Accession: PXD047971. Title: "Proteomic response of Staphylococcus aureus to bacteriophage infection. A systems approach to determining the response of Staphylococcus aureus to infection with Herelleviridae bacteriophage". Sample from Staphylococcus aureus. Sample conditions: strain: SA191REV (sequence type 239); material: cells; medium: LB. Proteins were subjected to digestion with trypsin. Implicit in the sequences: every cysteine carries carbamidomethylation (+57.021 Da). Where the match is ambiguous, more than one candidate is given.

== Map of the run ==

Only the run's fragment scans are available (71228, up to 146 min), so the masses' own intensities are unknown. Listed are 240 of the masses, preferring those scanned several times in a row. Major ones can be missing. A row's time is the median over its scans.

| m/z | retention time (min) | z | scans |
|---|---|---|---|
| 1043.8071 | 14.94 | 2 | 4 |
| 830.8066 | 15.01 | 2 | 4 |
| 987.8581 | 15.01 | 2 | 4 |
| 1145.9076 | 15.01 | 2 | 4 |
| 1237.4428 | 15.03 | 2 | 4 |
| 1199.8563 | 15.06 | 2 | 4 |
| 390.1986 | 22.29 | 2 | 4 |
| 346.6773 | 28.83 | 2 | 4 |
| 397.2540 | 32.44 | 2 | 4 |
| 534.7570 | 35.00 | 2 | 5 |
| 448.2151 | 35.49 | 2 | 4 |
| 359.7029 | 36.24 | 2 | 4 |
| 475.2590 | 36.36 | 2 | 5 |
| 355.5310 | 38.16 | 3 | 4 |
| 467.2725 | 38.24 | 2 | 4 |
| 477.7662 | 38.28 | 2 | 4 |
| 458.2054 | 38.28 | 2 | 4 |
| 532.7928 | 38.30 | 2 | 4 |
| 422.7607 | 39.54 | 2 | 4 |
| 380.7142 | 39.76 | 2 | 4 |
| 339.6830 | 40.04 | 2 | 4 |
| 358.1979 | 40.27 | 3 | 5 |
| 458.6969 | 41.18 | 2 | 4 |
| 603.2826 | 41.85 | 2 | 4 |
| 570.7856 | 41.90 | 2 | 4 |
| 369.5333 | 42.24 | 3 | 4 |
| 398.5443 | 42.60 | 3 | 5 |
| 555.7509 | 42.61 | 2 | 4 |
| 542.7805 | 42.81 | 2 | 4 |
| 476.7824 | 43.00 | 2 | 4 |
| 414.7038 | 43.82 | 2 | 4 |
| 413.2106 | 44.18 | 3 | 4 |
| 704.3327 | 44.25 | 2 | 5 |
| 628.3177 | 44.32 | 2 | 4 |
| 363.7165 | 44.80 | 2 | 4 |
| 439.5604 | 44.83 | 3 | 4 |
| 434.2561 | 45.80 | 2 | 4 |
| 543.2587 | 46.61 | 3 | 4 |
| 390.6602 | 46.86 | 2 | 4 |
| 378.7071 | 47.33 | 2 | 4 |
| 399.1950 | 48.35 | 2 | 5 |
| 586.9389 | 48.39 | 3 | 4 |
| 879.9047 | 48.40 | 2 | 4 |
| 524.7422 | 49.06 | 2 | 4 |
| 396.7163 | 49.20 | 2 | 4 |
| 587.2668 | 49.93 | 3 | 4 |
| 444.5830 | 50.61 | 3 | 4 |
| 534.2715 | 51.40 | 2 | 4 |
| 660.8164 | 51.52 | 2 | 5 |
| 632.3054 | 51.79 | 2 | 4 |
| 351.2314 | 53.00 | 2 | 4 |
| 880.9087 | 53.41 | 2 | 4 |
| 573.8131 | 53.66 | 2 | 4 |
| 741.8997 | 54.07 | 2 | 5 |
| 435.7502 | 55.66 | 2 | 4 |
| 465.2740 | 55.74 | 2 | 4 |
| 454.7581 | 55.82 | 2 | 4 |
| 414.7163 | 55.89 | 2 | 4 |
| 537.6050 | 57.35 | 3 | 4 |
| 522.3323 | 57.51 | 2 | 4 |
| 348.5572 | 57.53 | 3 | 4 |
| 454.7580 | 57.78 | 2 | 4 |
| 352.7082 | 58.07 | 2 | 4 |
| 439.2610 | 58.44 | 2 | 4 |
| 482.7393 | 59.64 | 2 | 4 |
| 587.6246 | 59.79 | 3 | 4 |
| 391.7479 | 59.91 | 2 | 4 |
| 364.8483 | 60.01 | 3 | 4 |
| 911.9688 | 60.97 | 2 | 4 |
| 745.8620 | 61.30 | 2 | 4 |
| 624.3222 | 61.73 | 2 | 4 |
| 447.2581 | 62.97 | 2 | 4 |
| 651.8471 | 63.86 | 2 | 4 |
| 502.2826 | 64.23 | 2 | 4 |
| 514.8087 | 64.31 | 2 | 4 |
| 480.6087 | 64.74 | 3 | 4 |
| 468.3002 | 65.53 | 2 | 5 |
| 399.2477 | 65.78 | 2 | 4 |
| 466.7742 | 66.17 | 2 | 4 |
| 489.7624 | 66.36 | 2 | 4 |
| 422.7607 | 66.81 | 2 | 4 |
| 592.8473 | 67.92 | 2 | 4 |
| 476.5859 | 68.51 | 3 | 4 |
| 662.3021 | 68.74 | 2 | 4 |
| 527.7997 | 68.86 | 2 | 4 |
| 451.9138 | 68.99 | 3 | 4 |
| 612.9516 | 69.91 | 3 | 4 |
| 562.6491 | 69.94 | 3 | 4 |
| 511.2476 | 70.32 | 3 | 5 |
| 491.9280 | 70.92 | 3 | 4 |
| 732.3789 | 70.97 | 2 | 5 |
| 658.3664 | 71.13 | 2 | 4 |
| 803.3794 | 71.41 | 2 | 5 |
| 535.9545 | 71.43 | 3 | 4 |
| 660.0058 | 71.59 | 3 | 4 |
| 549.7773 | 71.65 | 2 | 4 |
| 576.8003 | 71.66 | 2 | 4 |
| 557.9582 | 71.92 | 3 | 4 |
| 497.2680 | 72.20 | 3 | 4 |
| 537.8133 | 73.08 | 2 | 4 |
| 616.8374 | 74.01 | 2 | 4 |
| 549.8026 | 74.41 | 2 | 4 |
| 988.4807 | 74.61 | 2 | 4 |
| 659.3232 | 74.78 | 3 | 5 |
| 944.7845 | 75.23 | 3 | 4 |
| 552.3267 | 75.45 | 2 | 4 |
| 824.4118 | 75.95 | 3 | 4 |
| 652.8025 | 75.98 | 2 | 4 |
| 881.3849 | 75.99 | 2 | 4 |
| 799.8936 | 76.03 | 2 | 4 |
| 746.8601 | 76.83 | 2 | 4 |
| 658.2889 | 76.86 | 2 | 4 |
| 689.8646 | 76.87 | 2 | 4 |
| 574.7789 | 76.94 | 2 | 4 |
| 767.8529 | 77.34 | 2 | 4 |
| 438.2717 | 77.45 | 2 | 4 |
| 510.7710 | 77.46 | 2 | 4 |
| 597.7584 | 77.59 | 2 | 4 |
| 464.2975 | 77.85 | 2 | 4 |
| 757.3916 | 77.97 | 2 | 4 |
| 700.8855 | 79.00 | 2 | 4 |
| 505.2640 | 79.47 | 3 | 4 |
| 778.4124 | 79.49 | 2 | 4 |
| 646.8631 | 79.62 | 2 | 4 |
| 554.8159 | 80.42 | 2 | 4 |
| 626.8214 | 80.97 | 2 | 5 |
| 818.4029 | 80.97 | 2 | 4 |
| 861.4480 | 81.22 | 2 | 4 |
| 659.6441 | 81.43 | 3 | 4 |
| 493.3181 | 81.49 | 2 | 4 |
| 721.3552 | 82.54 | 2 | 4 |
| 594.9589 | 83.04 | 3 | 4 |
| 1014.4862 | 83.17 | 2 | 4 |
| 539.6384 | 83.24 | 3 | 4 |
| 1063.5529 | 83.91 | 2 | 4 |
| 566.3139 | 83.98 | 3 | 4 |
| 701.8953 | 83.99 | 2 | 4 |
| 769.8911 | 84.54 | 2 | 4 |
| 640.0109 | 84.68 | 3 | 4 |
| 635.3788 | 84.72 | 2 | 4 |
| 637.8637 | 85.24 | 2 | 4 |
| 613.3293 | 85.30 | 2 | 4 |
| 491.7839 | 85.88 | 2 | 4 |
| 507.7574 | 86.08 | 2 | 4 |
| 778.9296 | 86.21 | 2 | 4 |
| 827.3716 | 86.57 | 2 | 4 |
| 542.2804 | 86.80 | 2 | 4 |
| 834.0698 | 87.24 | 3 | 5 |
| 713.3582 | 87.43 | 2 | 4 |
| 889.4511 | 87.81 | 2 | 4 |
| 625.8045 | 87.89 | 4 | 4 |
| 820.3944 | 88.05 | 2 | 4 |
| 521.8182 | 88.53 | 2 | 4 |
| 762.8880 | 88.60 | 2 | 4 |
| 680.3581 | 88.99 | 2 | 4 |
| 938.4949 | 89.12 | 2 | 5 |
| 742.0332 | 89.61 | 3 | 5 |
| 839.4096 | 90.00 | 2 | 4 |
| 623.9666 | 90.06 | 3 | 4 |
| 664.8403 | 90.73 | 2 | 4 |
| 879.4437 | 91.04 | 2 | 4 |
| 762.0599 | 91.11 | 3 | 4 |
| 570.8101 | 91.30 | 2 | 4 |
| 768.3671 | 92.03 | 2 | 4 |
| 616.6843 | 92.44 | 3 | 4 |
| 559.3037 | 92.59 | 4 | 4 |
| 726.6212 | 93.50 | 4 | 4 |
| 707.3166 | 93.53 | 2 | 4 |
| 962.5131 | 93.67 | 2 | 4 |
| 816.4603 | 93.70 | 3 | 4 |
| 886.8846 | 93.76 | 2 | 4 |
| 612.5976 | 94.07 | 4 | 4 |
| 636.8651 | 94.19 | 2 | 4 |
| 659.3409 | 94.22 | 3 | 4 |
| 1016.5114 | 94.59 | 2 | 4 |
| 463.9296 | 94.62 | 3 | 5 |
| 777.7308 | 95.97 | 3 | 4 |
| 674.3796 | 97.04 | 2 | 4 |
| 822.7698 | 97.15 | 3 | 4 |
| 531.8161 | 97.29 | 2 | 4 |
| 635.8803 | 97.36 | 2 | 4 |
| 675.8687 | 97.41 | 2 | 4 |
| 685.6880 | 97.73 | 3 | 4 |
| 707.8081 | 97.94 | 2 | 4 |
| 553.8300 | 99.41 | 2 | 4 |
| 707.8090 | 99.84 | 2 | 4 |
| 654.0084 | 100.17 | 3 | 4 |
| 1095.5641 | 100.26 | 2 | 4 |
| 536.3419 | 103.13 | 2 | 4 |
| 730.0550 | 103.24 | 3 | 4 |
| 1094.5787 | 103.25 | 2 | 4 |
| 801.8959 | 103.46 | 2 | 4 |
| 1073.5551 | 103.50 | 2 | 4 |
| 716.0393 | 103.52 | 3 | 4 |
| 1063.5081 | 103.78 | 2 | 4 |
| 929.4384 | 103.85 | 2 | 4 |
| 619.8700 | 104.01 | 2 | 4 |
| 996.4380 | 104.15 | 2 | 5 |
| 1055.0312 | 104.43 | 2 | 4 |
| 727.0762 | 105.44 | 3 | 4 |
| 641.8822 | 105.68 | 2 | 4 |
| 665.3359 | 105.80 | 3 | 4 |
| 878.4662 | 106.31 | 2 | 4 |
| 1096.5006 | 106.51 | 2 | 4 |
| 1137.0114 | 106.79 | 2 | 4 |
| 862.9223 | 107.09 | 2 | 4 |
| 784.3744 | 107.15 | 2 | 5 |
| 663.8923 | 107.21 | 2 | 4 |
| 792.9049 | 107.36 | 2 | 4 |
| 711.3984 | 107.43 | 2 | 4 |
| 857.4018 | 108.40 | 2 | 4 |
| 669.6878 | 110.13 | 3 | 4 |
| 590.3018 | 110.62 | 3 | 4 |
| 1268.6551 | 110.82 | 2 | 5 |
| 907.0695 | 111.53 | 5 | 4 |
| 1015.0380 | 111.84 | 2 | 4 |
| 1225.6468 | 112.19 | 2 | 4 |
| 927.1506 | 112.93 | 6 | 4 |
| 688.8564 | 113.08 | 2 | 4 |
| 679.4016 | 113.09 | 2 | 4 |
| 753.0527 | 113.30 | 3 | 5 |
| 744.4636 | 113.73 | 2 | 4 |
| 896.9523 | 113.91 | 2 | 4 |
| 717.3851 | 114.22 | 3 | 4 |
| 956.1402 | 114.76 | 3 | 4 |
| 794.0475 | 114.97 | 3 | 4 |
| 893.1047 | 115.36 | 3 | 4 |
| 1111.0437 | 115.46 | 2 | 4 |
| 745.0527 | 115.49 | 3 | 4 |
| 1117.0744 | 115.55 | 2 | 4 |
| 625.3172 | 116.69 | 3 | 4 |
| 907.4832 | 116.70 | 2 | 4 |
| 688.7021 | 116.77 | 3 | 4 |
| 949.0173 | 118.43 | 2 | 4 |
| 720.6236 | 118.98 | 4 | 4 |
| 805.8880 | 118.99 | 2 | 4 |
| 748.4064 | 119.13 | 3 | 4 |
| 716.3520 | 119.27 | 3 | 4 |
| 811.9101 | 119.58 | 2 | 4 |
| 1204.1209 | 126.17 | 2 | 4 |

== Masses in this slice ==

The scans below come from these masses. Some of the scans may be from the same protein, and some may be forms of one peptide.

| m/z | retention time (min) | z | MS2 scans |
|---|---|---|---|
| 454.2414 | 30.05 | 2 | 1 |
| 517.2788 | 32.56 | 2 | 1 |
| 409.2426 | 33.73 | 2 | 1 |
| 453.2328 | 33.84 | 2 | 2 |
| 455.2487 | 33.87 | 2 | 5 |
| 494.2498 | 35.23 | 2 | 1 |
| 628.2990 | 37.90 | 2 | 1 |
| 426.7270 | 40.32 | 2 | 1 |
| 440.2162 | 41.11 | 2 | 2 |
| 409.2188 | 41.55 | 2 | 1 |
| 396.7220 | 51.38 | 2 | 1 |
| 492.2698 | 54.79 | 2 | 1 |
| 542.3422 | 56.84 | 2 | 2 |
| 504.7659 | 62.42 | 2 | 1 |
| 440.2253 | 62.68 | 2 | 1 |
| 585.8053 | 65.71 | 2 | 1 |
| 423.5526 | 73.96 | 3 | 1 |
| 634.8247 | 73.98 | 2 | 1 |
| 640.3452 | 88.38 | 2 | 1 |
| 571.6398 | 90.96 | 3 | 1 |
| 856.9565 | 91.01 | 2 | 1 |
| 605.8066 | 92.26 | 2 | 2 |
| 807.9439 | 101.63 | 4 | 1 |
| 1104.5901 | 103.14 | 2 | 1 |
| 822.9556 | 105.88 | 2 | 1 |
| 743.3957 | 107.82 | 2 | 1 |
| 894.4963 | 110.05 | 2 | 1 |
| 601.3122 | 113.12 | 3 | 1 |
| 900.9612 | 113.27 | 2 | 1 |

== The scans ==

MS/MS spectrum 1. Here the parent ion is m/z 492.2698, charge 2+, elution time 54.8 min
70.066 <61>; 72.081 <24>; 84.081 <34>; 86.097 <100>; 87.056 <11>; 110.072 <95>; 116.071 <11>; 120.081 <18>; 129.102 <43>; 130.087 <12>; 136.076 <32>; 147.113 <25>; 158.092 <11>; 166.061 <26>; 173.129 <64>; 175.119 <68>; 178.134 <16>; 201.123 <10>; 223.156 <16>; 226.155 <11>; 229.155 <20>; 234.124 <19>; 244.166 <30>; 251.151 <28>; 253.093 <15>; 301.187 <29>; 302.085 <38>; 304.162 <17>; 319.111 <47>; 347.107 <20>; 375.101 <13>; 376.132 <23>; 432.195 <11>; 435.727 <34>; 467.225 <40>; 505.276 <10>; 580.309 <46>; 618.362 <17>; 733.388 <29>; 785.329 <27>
Top hit: LHDLGFGPK
Probability: 0.99
Fragment ions: imm. L/I = 86.097; imm. H = 110.072; imm. P = 70.066; y1-H2O = 129.102; y8++ = 435.727; imm. K-NH3 = 84.081; y2 = 244.166; y3 = 301.187; y7 = 733.388; b2 = 251.151; y1 = 147.113; imm. F = 120.081; y6 = 618.362; a2 = 223.156; internal-HD = 253.093; y1-NH3 = 130.087; y2-H2O = 226.155; y5 = 505.276

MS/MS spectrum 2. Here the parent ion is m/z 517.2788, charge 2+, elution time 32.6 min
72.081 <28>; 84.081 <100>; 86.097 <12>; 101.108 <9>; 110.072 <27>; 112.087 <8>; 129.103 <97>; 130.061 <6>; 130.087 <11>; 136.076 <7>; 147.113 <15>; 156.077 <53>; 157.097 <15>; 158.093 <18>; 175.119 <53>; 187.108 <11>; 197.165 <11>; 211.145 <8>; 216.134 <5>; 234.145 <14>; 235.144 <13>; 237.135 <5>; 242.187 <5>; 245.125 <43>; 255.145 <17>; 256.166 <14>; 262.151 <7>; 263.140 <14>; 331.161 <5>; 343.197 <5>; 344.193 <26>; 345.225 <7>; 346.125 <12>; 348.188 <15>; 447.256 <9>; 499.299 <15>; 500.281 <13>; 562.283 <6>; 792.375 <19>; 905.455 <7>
Top hit: KLTEDVNSK
Probability: 0.50
Other contenders: KITEDVNSK, probability 0.50
The I/L forms fit the peaks equally well.
Fragment ions for the leading candidate: imm. K-NH3 = 84.081; y1-H2O = 129.103; imm. V = 72.081; y7 = 792.375; y3 = 348.188; y1 = 147.113; y2 = 234.145; internal-TED = 346.125; imm. L/I = 86.097; y1-NH3 = 130.087; a1 = 101.108; y4 = 447.256; y8 = 905.455; y5 = 562.283; y3-NH3 = 331.161; b2 = 242.187; y2-H2O = 216.134

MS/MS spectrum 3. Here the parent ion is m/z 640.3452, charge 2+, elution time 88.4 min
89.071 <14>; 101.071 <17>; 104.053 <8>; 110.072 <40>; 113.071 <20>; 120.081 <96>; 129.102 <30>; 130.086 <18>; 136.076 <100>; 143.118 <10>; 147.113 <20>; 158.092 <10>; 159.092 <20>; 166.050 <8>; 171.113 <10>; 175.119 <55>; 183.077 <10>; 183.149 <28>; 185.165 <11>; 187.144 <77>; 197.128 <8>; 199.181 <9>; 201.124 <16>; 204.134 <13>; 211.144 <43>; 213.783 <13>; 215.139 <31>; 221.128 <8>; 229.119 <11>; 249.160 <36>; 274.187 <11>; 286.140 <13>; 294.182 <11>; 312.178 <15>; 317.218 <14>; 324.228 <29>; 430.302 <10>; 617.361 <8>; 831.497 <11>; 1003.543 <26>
Top hit: YLGDTLTILDR
Probability: 0.70
Fragment ions: imm. Y = 136.076; y1 = 175.119; a2 = 249.160; y9 = 1003.543; internal-LGD = 286.140; y7 = 831.497; y1-NH3 = 158.092; y5 = 617.361

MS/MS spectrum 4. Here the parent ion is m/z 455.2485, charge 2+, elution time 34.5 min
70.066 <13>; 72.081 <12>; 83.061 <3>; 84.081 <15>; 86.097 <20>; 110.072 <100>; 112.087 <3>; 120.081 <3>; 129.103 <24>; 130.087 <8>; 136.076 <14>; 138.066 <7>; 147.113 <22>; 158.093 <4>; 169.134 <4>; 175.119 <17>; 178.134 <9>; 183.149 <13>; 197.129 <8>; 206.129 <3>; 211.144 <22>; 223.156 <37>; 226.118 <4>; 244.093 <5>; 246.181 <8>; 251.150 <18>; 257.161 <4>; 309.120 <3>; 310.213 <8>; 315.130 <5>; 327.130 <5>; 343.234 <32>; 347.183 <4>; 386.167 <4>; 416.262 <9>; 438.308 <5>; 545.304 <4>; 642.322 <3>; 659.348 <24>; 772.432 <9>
Top hit: HLQDIQR
Probability: 0.95
Fragment ions: imm. H = 110.072; a2 = 223.156; y5 = 659.348; imm. L/I = 86.097; b2 = 251.150; y1 = 175.119; y3 = 416.262; y6 = 772.432; internal-QD = 244.093; y1-NH3 = 158.093; y5-NH3 = 642.322; imm. R-NH3 = 112.087

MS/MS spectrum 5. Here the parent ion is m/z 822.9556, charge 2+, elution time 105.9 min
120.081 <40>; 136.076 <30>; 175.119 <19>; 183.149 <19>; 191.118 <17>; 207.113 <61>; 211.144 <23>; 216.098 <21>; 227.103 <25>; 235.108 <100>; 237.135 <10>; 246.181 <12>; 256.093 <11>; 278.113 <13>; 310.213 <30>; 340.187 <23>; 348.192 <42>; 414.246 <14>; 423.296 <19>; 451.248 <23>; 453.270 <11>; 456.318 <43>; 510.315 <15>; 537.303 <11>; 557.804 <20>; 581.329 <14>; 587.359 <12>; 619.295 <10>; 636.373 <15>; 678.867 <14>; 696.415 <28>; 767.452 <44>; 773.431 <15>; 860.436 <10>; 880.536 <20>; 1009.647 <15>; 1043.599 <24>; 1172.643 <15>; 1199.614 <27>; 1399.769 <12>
Top hit: SQGSEFPIVIMPIVK
Probability: 0.90
Fragment ions: y4 = 456.318; imm. F = 120.081; b2 = 216.098; y9 = 1009.647; y5 = 587.359; y2 = 246.181; b3-NH3 = 256.093

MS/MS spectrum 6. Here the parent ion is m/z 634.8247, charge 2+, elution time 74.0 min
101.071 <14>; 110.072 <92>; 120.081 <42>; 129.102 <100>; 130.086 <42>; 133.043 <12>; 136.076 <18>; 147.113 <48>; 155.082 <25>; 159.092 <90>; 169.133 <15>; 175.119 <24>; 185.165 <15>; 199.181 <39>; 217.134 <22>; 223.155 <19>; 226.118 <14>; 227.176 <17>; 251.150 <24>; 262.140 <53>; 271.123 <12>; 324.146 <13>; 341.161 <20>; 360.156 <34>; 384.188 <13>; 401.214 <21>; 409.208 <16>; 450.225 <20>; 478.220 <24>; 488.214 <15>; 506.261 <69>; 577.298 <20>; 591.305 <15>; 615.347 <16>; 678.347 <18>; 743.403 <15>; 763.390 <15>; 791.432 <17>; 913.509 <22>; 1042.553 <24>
Top hit: no peptide assigned
Some peaks fit a peptide that may have been co-isolated: ILEGLQTLPER (2+, m/z 634.86): y1 = 175.119; b2 = 227.176; y3 = 401.214; y5 = 615.347; y6 = 743.403; y8 = 913.509; y9 = 1042.553

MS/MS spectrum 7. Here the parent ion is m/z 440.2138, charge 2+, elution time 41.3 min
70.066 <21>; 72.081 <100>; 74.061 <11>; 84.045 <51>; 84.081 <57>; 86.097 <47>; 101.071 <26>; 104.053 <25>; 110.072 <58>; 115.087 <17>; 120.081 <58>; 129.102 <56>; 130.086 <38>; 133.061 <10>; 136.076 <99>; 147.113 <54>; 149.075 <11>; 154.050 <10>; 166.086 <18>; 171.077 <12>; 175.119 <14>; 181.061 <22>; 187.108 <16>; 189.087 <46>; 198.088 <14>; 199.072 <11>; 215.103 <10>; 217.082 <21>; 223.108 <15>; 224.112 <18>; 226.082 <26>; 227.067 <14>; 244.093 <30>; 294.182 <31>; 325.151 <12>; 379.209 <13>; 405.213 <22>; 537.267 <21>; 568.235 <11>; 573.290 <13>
Top hit: QDVDQFK
Probability: 0.99
Fragment ions: imm. V = 72.081; imm. F = 120.081; imm. K-NH3 = 84.081; y1-H2O = 129.102; y1 = 147.113; imm. Q-NH3 = 84.045; y1-NH3 = 130.086; y2 = 294.182; b2 = 244.093; b2-H2O = 226.082; a1 = 101.071; y3-NH3 = 405.213; y4 = 537.267; b2-NH3 = 227.067; b3-H2O = 325.151; b5-H2O = 568.235

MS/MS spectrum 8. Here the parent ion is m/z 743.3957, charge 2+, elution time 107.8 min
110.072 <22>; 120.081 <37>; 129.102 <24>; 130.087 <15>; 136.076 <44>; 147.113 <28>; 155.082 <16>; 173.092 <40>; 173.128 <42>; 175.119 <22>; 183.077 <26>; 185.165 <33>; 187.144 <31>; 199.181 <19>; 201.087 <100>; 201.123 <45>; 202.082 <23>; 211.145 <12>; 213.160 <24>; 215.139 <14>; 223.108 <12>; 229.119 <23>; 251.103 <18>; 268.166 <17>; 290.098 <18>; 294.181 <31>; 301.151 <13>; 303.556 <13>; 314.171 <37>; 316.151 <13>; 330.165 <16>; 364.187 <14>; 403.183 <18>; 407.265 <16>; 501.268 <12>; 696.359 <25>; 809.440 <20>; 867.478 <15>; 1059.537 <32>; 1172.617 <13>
Top hit: EAIISYLSSDLFK
Probability: 0.99
Fragment ions: b2 = 201.087; internal-IS = 201.123; imm. Y = 136.076; internal-IS-CO = 173.128; a2 = 173.092; imm. F = 120.081; b3 = 314.171; y9 = 1059.537; y2 = 294.181; y1 = 147.113; b2-H2O = 183.077; y6 = 696.359; y1-H2O = 129.102; internal-DL = 229.119; y7 = 809.440; internal-LSSD = 403.183; internal-SSD = 290.098; internal-SY = 251.103; y3 = 407.265; y1-NH3 = 130.087; internal-ISY = 364.187; internal-SDL = 316.151; y10 = 1172.617; internal-SY-CO = 223.108

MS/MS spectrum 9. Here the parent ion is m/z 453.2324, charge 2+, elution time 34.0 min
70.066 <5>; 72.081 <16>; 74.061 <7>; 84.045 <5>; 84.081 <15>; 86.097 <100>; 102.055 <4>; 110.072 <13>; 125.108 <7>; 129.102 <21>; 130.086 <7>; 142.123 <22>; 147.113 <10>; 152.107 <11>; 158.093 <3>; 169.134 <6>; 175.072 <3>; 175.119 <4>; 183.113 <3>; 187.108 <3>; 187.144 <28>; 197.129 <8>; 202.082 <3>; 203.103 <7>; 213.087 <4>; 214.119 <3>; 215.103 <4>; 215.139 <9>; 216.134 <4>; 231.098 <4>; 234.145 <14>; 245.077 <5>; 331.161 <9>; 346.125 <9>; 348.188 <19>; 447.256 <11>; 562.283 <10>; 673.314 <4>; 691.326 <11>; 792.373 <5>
Top hit: LTEDVNSK
Probability: 0.50
Other contenders: ITEDVNSK, probability 0.50
The I/L forms fit the peaks equally well.
Fragment ions for the leading candidate: imm. L/I = 86.097; a2 = 187.144; y1-H2O = 129.102; y3 = 348.188; imm. V = 72.081; imm. K-NH3 = 84.081; y2 = 234.145; y4 = 447.256; y6 = 691.326; y1 = 147.113; y5 = 562.283; b2 = 215.139; internal-TED = 346.125; y3-NH3 = 331.161; b2-H2O = 197.129; imm. T = 74.061; y1-NH3 = 130.086; internal-TE-CO = 203.103; internal-ED = 245.077; y7 = 792.373; imm. E-H2O = 84.045; y2-H2O = 216.134; internal-TE = 231.098; imm. E = 102.055; internal-DV = 215.103; y6-H2O = 673.314; internal-TE-H2O = 213.087; internal-DV-CO = 187.108; internal-VN = 214.119; internal-NS = 202.082

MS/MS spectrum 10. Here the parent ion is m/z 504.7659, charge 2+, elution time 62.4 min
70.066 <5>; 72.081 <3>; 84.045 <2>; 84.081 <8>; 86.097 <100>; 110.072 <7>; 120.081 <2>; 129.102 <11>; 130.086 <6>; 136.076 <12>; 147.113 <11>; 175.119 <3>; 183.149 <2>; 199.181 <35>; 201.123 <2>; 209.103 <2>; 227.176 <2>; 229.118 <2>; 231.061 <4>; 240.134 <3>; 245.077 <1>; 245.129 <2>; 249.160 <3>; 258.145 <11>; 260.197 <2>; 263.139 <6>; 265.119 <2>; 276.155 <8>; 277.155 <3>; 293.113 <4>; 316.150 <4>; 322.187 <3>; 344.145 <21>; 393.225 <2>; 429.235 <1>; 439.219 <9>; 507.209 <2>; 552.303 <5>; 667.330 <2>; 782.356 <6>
Top hit: LIDDLYEK
Probability: 0.98
Fragment ions: imm. L/I = 86.097; a2 = 199.181; internal-IDD = 344.145; imm. Y = 136.076; y1 = 147.113; y1-H2O = 129.102; y2-H2O = 258.145; y3 = 439.219; imm. K-NH3 = 84.081; y2 = 276.155; y6 = 782.356; y1-NH3 = 130.086; y4 = 552.303; internal-DD = 231.061; internal-YE = 293.113; internal-LY-CO = 249.160; internal-LY = 277.155; b2 = 227.176; internal-DDLY = 507.209; internal-ID = 229.118; y5 = 667.330; internal-YE-CO = 265.119; internal-ID-CO = 201.123; imm. E-H2O = 84.045

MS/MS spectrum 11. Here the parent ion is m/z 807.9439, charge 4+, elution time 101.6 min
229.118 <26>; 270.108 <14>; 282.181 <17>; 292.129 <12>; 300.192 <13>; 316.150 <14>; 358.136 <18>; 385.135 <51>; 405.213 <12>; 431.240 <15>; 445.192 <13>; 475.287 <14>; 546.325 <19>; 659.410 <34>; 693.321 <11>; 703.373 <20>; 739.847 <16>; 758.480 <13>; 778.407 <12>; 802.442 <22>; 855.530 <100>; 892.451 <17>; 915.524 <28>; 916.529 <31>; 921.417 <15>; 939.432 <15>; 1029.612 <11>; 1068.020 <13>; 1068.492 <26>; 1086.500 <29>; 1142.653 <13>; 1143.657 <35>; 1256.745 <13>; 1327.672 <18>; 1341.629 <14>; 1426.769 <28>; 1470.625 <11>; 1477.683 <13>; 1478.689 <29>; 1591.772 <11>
Top hit: VVTLYQ(deam)GATDVAVSLGVKPVGAVESWTQKPK
Probability: 0.30
Other contenders: VVTLYQGATDVAVSLGVKPVGAVESWTQKPK picked at isotope +1, probability 0.20
The extra dalton could be deamidation or an isotope peak.
Fragment ions for the leading candidate: y13 = 1426.769; b3-H2O = 282.181; b3 = 300.192

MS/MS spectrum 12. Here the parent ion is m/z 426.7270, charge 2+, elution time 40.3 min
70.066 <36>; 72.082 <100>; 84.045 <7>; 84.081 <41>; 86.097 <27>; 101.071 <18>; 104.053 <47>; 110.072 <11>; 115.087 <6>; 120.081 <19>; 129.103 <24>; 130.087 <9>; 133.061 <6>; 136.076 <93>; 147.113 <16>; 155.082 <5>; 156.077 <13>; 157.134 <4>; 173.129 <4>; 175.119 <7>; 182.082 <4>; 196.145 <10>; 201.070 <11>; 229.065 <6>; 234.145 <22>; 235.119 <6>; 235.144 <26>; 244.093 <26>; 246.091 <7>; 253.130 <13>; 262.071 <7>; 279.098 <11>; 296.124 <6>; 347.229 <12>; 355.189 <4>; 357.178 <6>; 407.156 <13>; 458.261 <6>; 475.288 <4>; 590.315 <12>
Top hit: VYDQLSK
Probability: 0.99
Fragment ions: imm. V = 72.082; imm. Y = 136.076; imm. K-NH3 = 84.081; imm. L/I = 86.097; internal-DQ = 244.093; a2 = 235.144; y1-H2O = 129.103; y2 = 234.145; imm. Q = 101.071; y1 = 147.113; internal-YDQ = 407.156; y3 = 347.229; y5 = 590.315; internal-YD = 279.098; y1-NH3 = 130.087; imm. Q-NH3 = 84.045; internal-DQL = 357.178; y4-NH3 = 458.261; y4 = 475.288

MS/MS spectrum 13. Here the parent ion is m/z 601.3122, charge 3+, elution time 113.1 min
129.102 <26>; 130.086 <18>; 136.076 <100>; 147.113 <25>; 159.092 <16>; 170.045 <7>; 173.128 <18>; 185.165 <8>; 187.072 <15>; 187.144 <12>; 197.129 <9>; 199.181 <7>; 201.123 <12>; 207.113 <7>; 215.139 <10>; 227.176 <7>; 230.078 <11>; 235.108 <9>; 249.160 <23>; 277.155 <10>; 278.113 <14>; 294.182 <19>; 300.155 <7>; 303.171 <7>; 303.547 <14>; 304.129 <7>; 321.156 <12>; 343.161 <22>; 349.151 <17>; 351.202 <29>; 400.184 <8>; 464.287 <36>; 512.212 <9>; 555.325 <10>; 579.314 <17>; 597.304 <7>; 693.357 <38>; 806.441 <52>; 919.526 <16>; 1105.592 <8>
Top hit: IYAGGYAGEILNDLGFK picked at isotope +1
Probability: 0.99
Fragment ions: imm. Y = 136.076; y7 = 806.441; y6 = 693.357; y4 = 464.287; y3 = 351.202; y1-H2O = 129.102; y1 = 147.113; a2 = 249.160; internal-LND = 343.161; y2 = 294.182; y1-NH3 = 130.086; y5 = 579.314; internal-YAGG = 349.151; y8 = 919.526; internal-GE = 187.072; internal-GGY = 278.113; internal-ND = 230.078; b2 = 277.155; internal-YA = 235.108; y10 = 1105.592; internal-NDLG = 400.184; internal-IL = 227.176; internal-GEI = 300.155; internal-IL-CO = 199.181; internal-YA-CO = 207.113

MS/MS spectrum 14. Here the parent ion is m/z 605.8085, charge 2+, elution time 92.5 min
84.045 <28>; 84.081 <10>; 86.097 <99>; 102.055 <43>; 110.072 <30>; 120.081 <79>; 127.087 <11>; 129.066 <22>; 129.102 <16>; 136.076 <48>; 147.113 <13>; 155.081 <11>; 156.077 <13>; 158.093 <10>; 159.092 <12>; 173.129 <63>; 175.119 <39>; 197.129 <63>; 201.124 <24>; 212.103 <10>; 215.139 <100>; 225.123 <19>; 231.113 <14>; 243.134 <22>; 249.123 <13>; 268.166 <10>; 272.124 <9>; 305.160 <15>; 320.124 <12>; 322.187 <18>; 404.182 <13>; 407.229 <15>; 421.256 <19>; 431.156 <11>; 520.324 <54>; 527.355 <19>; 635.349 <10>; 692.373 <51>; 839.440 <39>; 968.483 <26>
Top hit: EIEFGDVVFR
Probability: 0.99
Fragment ions: a2 = 215.139; imm. L/I = 86.097; imm. F = 120.081; y4 = 520.324; y6 = 692.373; a1 = 102.055; y1 = 175.119; y7 = 839.440; imm. E-H2O = 84.045; y8 = 968.483; b2 = 243.134; b2-H2O = 225.123; y3 = 421.256; y2 = 322.187; y2-NH3 = 305.160; internal-FGD = 320.124; y5 = 635.349; y1-NH3 = 158.093; internal-GDV = 272.124

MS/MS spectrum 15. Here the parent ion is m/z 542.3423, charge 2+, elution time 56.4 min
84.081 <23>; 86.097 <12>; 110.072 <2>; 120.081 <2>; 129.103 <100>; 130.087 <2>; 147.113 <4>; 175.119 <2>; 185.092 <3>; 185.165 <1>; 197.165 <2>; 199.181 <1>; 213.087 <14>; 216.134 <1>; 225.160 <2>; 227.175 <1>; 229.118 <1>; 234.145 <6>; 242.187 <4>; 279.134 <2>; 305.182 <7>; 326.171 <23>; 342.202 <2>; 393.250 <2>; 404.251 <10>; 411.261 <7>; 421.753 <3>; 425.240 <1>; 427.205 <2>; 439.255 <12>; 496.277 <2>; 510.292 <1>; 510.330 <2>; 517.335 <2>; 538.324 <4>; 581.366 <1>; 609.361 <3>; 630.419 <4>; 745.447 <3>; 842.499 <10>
Top hit: LKPDLIVASK
Probability: 0.99
Fragment ions: y1-H2O = 129.103; internal-PDL = 326.171; imm. K-NH3 = 84.081; imm. L/I = 86.097; internal-PDLI = 439.255; y4 = 404.251; y8 = 842.499; y3 = 305.182; y2 = 234.145; y1 = 147.113; internal-PDLIV = 538.324; y6 = 630.419; b2 = 242.187; y7 = 745.447; y8++ = 421.753; internal-PDLIVA = 609.361; y5 = 517.335; y1-NH3 = 130.087; internal-DLI = 342.202; b2-NH3 = 225.160; y2-H2O = 216.134

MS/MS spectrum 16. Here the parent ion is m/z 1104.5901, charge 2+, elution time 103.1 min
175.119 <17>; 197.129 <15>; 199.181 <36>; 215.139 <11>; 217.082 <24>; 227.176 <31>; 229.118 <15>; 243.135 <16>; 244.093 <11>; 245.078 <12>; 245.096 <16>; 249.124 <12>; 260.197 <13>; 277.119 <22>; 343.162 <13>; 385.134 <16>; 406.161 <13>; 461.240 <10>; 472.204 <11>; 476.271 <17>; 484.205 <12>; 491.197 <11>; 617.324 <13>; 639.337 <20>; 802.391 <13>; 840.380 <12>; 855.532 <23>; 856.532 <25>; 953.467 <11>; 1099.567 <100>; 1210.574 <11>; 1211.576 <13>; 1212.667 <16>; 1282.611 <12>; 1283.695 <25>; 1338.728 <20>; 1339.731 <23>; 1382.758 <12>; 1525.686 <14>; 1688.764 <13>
Top hit: LIIDNEQVAIPSLYYSEIK
Probability: 0.99
Fragment ions: y9 = 1099.567; a2 = 199.181; b2 = 227.176; y11 = 1283.695; y5 = 639.337; y4 = 476.271; y6 = 802.391; internal-IDN = 343.162; y2 = 260.197; y12 = 1382.758; internal-IDNE = 472.204; internal-PSLY = 461.240

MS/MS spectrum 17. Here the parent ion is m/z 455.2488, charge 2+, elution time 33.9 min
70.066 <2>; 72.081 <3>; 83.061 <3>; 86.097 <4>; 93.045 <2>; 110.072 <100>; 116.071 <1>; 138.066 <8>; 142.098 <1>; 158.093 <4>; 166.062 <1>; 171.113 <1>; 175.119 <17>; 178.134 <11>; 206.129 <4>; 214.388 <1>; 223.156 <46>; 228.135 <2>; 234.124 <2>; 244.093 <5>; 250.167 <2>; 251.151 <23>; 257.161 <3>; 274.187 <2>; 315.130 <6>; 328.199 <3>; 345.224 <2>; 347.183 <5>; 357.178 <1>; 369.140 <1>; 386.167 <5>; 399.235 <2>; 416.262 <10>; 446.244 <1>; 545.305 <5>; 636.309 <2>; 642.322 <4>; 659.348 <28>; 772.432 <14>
The same precursor as scan 4. Recurring here: scan 4's b2, y1, y3, y5 and y6.
Top hit: HLQDIQR
Probability: 0.98
Fragment ions: imm. H = 110.072; a2 = 223.156; y5 = 659.348; b2 = 251.151; y1 = 175.119; y6 = 772.432; y3 = 416.262; internal-QD = 244.093; imm. L/I = 86.097; y5-NH3 = 642.322; y1-NH3 = 158.093; y3-NH3 = 399.235; internal-LQD = 357.178; parent-H2O++ = 446.244

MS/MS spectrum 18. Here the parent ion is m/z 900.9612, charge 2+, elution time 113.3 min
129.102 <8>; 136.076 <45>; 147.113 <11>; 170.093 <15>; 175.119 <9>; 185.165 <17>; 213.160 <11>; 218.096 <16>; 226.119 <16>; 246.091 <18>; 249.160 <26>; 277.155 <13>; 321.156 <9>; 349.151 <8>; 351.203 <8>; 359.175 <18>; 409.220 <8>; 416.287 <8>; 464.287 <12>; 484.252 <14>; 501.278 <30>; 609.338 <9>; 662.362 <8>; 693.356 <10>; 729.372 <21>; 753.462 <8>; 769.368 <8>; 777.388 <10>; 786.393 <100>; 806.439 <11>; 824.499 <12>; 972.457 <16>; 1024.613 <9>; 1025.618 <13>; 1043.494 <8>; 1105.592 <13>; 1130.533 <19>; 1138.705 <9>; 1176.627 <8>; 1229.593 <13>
Top hit: IYAGGYAGEILNDLGFK
Probability: 0.99
Fragment ions: imm. Y = 136.076; a2 = 249.160; y10 = 1105.592; b2 = 277.155; y4 = 464.287; y7 = 806.439; y1 = 147.113; y6 = 693.356; internal-YAGG = 349.151; y11 = 1176.627; y1-H2O = 129.102; y3 = 351.203
Likely co-fragmented peptide: NMITGAAQMDGGILVVSAADGPMPQTR (3+, m/z 901.11): y1 = 175.119; b2 = 246.091; b3 = 359.175; y4 = 501.278; y6 = 729.372; y7 = 786.393; y9 = 972.457; y10 = 1043.494; y11 = 1130.533; y12 = 1229.593

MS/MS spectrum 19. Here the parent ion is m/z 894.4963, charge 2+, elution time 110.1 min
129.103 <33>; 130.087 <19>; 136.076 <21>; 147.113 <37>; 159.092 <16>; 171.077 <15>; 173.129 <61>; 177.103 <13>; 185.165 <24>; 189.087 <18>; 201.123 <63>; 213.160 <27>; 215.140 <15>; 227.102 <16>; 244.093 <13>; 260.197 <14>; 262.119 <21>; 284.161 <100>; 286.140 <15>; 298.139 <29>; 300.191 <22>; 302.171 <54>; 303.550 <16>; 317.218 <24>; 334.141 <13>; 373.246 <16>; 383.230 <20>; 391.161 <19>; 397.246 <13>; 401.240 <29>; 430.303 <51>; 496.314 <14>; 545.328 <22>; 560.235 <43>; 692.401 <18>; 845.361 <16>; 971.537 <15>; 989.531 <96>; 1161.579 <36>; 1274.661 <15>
Top hit: TSLVLLGDPEAFDIGLK
Probability: 0.99
Fragment ions: b3-H2O = 284.161; y9 = 989.531; internal-SL = 201.123; internal-SL-CO = 173.129; b3 = 302.171; y4 = 430.303; internal-PEAFD = 560.235; y1 = 147.113; y11 = 1161.579; y1-H2O = 129.103; b4 = 401.240; internal-PEA = 298.139; internal-LV = 213.160; y3 = 317.218; internal-LV-CO = 185.165; y5 = 545.328; y3-NH3 = 300.191; b4-H2O = 383.230; y1-NH3 = 130.087; y6 = 692.401; b2 = 189.087; internal-PE = 227.102; a4 = 373.246; y12 = 1274.661; b2-H2O = 171.077; internal-LGD = 286.140; y2 = 260.197; b5-H2O = 496.314; internal-AFD = 334.141

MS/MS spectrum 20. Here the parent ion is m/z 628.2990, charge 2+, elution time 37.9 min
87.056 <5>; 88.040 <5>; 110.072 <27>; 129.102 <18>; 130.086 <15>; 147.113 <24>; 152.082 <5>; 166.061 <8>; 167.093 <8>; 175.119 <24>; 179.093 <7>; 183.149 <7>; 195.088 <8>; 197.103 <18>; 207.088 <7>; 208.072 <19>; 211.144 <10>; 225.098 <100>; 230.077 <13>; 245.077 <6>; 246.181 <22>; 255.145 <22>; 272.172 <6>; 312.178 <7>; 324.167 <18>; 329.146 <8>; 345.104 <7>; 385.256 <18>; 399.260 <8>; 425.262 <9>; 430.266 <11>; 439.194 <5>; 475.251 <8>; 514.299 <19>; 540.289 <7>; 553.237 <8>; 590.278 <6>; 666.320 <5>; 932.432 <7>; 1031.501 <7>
Top hit: SHVDNIDNDVK
Probability: 0.99
Fragment ions: b2 = 225.098; imm. H = 110.072; y1 = 147.113; y2 = 246.181; y1-H2O = 129.102; a2 = 197.103; b3 = 324.167; y1-NH3 = 130.086; internal-DN = 230.077; internal-VDN = 329.146; y4 = 475.251; b5 = 553.237; b2-H2O = 207.088; y9 = 1031.501; y8 = 932.432; internal-DND = 345.104; y5 = 590.278; b4 = 439.194; b6 = 666.320; imm. D = 88.040; imm. N = 87.056

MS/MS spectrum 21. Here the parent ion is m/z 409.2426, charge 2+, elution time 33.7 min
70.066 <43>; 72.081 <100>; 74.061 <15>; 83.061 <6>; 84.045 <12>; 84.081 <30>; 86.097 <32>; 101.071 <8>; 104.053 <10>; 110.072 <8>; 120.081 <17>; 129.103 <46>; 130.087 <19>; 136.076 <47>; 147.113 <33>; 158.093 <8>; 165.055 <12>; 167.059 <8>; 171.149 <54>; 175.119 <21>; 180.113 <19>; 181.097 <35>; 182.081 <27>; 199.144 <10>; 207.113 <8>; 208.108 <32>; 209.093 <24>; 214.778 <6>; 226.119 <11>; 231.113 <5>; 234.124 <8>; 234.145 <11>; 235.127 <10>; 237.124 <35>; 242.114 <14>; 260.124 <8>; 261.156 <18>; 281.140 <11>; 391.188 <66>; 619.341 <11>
Top hit: VVTSAVNK
Probability: 0.90
Fragment ions: imm. V = 72.081; a2 = 171.149; y1-H2O = 129.103; y1 = 147.113; imm. K-NH3 = 84.081; y1-NH3 = 130.087; y2 = 261.156; imm. T = 74.061; internal-TSA-H2O = 242.114; y6 = 619.341; b2 = 199.144; internal-TSA = 260.124

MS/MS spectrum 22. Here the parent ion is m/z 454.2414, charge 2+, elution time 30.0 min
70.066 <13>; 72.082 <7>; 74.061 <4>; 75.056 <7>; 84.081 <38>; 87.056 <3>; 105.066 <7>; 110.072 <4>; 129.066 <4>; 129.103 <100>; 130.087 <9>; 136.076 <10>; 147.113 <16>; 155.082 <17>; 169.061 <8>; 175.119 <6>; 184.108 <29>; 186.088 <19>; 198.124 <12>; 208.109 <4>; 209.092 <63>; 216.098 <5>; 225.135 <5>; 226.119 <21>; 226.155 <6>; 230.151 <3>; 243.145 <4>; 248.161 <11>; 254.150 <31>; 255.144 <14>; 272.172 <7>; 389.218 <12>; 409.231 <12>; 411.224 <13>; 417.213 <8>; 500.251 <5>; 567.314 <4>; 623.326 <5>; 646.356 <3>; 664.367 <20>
Top hit: GQVVDHPR
Probability: 0.99
Fragment ions: b2 = 186.088; y2-NH3 = 255.144; imm. P = 70.066; y3 = 409.231; y7-NH3++ = 417.213; b2-NH3 = 169.061; imm. V = 72.082; y2 = 272.172; y1 = 175.119; y5 = 623.326; imm. H = 110.072

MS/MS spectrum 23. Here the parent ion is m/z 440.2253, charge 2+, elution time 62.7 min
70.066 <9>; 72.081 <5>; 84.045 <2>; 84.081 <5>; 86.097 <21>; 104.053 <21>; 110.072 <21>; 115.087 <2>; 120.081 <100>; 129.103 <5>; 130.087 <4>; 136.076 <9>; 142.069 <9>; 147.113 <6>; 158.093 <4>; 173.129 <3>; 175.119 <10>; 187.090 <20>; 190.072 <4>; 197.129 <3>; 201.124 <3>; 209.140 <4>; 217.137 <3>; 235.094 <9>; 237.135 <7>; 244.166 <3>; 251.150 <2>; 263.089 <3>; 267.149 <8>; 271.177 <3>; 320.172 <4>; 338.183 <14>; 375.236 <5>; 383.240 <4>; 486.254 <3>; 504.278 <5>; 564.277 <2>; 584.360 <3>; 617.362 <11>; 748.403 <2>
Top hit: MMLESIR
Probability: 0.99
Fragment ions: imm. M = 104.053; imm. L/I = 86.097; y5 = 617.362; y1 = 175.119; a2 = 235.094; y4 = 504.278; y3 = 375.236; y1-NH3 = 158.093; b2 = 263.089; y2-NH3 = 271.177; imm. E-H2O = 84.045; y6 = 748.403

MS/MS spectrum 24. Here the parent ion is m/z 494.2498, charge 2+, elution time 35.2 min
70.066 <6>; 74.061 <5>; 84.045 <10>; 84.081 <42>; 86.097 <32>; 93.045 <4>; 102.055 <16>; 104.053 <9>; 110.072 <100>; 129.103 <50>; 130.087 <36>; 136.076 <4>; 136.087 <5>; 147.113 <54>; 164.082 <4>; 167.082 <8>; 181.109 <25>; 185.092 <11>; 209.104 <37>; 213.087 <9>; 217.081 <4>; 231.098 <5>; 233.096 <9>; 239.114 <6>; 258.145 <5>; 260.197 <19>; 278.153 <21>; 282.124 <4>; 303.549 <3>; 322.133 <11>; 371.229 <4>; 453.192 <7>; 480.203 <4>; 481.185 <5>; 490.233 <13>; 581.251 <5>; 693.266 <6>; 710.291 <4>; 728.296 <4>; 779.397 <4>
Top hit: HAMGTTEIK
Probability: 0.90
Fragment ions: imm. H = 110.072; y1 = 147.113; y1-H2O = 129.103; imm. K-NH3 = 84.081; b2 = 209.104; y1-NH3 = 130.087; imm. L/I = 86.097; a2 = 181.109; y2 = 260.197; imm. E = 102.055; b3-H2O = 322.133; imm. E-H2O = 84.045; internal-TE-H2O = 213.087; imm. M = 104.053; b6-H2O = 581.251; imm. T = 74.061; internal-TE = 231.098; y7 = 779.397; b7-H2O = 710.291; y3-H2O = 371.229; b5-H2O = 480.203

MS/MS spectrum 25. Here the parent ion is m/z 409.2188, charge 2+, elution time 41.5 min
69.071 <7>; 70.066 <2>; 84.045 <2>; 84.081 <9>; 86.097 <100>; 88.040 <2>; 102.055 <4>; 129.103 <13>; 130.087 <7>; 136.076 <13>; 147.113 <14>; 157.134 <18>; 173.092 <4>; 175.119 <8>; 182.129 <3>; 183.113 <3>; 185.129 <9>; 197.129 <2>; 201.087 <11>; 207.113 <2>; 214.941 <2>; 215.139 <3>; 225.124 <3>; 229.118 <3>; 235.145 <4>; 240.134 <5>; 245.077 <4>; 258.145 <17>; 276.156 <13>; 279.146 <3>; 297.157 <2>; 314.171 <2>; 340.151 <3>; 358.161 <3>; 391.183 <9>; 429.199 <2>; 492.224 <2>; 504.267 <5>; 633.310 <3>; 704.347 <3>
Top hit: IAELDEK
Probability: 0.99
Fragment ions: imm. L/I = 86.097; a2 = 157.134; y2-H2O = 258.145; y1 = 147.113; y2 = 276.156; y1-H2O = 129.103; internal-AE = 201.087; imm. K-NH3 = 84.081; y3 = 391.183; b2 = 185.129; y1-NH3 = 130.087; y4 = 504.267; internal-AE-CO = 173.092; internal-DE = 245.077; imm. E = 102.055; y6 = 704.347; internal-ELD-H2O = 340.151; internal-LD = 229.118; y5 = 633.310; internal-ELD = 358.161; b3 = 314.171; imm. D = 88.040; internal-AELD = 429.199; imm. E-H2O = 84.045

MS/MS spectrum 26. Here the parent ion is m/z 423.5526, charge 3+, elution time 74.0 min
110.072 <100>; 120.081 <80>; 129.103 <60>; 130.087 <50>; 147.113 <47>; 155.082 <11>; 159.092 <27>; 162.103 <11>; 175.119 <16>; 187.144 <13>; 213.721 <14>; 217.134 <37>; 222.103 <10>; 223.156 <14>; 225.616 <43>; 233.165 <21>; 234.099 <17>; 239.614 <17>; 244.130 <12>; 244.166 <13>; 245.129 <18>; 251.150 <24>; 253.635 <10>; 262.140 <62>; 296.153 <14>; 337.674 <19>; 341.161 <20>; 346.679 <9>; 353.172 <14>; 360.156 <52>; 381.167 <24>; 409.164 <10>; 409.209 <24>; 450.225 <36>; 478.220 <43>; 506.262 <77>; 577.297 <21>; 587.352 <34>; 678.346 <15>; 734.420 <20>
Top hit: no peptide assigned

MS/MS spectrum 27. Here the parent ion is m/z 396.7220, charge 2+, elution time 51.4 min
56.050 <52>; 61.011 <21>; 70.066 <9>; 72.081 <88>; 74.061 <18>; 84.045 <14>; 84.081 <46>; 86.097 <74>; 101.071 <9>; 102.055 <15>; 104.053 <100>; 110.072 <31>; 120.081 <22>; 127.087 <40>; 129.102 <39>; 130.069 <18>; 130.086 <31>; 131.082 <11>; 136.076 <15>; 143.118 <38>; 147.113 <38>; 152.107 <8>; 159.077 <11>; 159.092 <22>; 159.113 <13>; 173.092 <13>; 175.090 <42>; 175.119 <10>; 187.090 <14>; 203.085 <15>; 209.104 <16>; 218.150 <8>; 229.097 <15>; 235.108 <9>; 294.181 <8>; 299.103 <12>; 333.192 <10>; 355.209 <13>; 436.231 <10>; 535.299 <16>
Top hit: ASVVNFR
Probability: 0.50
Fragment ions: imm. V = 72.081; imm. F = 120.081; y4 = 535.299; b2 = 159.077; a2 = 131.082; y1 = 175.119; y3 = 436.231

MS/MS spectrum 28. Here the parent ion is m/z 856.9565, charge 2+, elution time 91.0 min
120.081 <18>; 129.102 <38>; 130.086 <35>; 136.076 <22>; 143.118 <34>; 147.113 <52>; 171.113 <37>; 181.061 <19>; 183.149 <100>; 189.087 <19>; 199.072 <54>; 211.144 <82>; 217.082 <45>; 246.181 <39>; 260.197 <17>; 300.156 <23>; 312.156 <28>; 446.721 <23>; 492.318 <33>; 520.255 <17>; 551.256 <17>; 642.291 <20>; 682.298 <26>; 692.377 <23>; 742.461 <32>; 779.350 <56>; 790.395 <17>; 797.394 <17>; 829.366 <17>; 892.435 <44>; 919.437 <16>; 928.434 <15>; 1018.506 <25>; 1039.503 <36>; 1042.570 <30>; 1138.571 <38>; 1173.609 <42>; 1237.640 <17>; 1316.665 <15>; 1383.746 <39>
Top hit: ESIPLMNADHIFVVK
Probability: 0.99
Fragment ions: b2-H2O = 199.072; y1 = 147.113; b2 = 217.082; y10 = 1173.609; y12 = 1383.746; y2 = 246.181; y1-H2O = 129.102; y1-NH3 = 130.086; y4 = 492.318; y6 = 742.461; y9 = 1042.570; b3-H2O = 312.156; y12++ = 692.377; internal-PLMNAD = 642.291; a2 = 189.087; imm. F = 120.081
Likely co-fragmented peptide: GLEVGQIVESGAEADIK (2+, m/z 857.95): b2 = 171.113; y2 = 260.197; b3 = 300.156; y8 = 790.395; y9 = 919.437; y10 = 1018.506; y13 = 1316.665

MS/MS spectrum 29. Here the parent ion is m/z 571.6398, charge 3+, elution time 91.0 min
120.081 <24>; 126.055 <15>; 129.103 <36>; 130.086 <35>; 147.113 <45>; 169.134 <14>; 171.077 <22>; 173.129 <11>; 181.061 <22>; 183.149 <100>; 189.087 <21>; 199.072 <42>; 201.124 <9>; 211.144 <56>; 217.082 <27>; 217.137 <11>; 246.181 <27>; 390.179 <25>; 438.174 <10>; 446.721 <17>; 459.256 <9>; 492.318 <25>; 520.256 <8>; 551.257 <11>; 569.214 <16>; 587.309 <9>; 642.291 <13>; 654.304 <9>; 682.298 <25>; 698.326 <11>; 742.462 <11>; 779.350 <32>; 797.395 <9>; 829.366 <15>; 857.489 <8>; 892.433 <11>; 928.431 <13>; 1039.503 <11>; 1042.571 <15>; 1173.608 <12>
The same neutral mass as scan 28, in a different charge state and at about the same time. The peaks in common include scan 28's b2, y1, y2, y4, y6, y9 and y10.
Top hit: ESIPLMNADHIFVVK
Probability: 0.99
Fragment ions: y1 = 147.113; b2-H2O = 199.072; y1-H2O = 129.103; y1-NH3 = 130.086; y2 = 246.181; b2 = 217.082; y4 = 492.318; imm. F = 120.081; a2 = 189.087; y9 = 1042.571; internal-PLMNAD = 642.291; y10 = 1173.608; y6 = 742.462; y3++ = 173.129; internal-NADH = 438.174; y10++ = 587.309; y7 = 857.489

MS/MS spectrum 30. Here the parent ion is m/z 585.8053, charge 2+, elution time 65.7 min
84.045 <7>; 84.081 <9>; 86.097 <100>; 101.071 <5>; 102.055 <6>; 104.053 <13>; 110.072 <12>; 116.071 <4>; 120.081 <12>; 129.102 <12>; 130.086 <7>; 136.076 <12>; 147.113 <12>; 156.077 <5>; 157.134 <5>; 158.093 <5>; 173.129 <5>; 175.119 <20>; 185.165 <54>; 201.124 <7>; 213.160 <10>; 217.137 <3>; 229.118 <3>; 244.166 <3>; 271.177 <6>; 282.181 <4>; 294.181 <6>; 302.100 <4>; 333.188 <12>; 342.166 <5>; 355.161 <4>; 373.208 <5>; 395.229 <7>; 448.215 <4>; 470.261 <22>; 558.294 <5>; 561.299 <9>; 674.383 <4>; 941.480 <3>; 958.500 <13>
Top hit: IVEGDVYTFK
Probability: 0.80
Fragment ions: imm. L/I = 86.097; a2 = 185.165; imm. Y = 136.076; y1 = 147.113; y1-H2O = 129.102; imm. F = 120.081; b2 = 213.160; imm. K-NH3 = 84.081; internal-VE-CO = 201.124; imm. E-H2O = 84.045; y3 = 395.229; y1-NH3 = 130.086; y2 = 294.181; imm. E = 102.055; y4 = 558.294; internal-EGD = 302.100; internal-VE = 229.118

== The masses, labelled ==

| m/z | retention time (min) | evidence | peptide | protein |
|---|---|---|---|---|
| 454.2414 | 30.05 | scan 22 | GQVVDHPR | ATP-dependent RecD2 DNA helicase (A0A0D6H7H2) |
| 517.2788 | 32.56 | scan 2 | KLTEDVNSK (I or L uncertain) | Lipoprotein (A0A6B1RK17) |
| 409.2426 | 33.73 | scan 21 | VVTSAVNK | ATP-dependent RecD2 DNA helicase (A0A0D6H7H2) |
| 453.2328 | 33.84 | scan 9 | LTEDVNSK (I or L uncertain) | Lipoprotein (A0A6B1RK17) |
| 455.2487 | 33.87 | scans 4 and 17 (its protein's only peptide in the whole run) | HLQDIQR | hisA (rests on one peptide) |
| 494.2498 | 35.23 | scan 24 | HAMGTTEIK | yfiY |
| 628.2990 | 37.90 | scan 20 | SHVDNIDNDVK | Lipoprotein (A0A6B1RK17) |
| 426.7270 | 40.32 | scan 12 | VYDQLSK | yfiY |
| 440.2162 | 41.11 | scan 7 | QDVDQFK | Lipoprotein (A0A6B1RK17) |
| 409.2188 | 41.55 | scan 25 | IAELDEK | Lipoprotein (A0A6B1RK17) |
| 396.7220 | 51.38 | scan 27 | ASVVNFR (uncertain) | yfiY, if the peptide is right |
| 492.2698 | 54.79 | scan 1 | LHDLGFGPK | ATP-dependent RecD2 DNA helicase (A0A0D6H7H2) |
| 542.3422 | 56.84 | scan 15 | LKPDLIVASK | yfiY |
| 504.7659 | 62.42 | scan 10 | LIDDLYEK | yfiY |
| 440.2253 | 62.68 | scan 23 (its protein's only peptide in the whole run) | MMLESIR | tagD (rests on one peptide) |
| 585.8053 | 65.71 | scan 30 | IVEGDVYTFK (uncertain) | ATP-dependent RecD2 DNA helicase (A0A0D6H7H2), if the peptide is right |
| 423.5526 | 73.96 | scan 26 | unknown | - |
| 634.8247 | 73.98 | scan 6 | unknown | - |
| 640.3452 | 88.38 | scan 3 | YLGDTLTILDR (uncertain) | ATP-dependent RecD2 DNA helicase (A0A0D6H7H2), if the peptide is right |
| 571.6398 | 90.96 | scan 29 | ESIPLMNADHIFVVK | yfiY |
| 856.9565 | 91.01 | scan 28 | ESIPLMNADHIFVVK | yfiY |
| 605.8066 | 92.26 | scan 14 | EIEFGDVVFR | ATP-dependent RecD2 DNA helicase (A0A0D6H7H2) |
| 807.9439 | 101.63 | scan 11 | VVTLYQ(deam)GATDVAVSLGVKPVGAVESWTQKPK (only a guess) | yfiY, if the peptide is right |
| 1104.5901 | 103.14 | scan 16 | LIIDNEQVAIPSLYYSEIK | ATP-dependent RecD2 DNA helicase (A0A0D6H7H2) |
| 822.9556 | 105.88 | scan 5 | SQGSEFPIVIMPIVK | ATP-dependent RecD2 DNA helicase (A0A0D6H7H2) |
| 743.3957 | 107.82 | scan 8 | EAIISYLSSDLFK | ATP-dependent RecD2 DNA helicase (A0A0D6H7H2) |
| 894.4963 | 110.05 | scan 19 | TSLVLLGDPEAFDIGLK | ATP-dependent RecD2 DNA helicase (A0A0D6H7H2) |
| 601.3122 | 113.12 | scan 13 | IYAGGYAGEILNDLGFK picked at isotope +1 | yfiY |
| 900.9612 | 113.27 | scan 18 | IYAGGYAGEILNDLGFK | yfiY |

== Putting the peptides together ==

- Scans 1, 5, 8, 14, 16, 19, 21 and 22: 8 peptides of ATP-dependent RecD2 DNA helicase (recD_2, A0A0D6H7H2). These scans cover residues 65-72, 91-103, 163-171, 283-301, 555-562, 602-611, 681-695 and 715-731 of its 825 residues. Scans 3 and 30 may belong here too.
- Scans 2, 7, 9, 20 and 25: 5 peptides of Lipoprotein (CV021_09885, A0A6B1RK17). These scans cover residues 51-57, 60-68, 110-120 and 202-208 of its 208 residues.
- Scans 10, 12, 13, 15, 18, 24, 28 and 29: 6 peptides of Putative iron(III) dicitrate transporter binding lipoprotein (yfiY, A0A068DV34). These scans cover residues 42-50, 114-123, 129-135, 207-223, 245-259 and 315-322 of its 330 residues. Scans 11 and 27 may belong here too.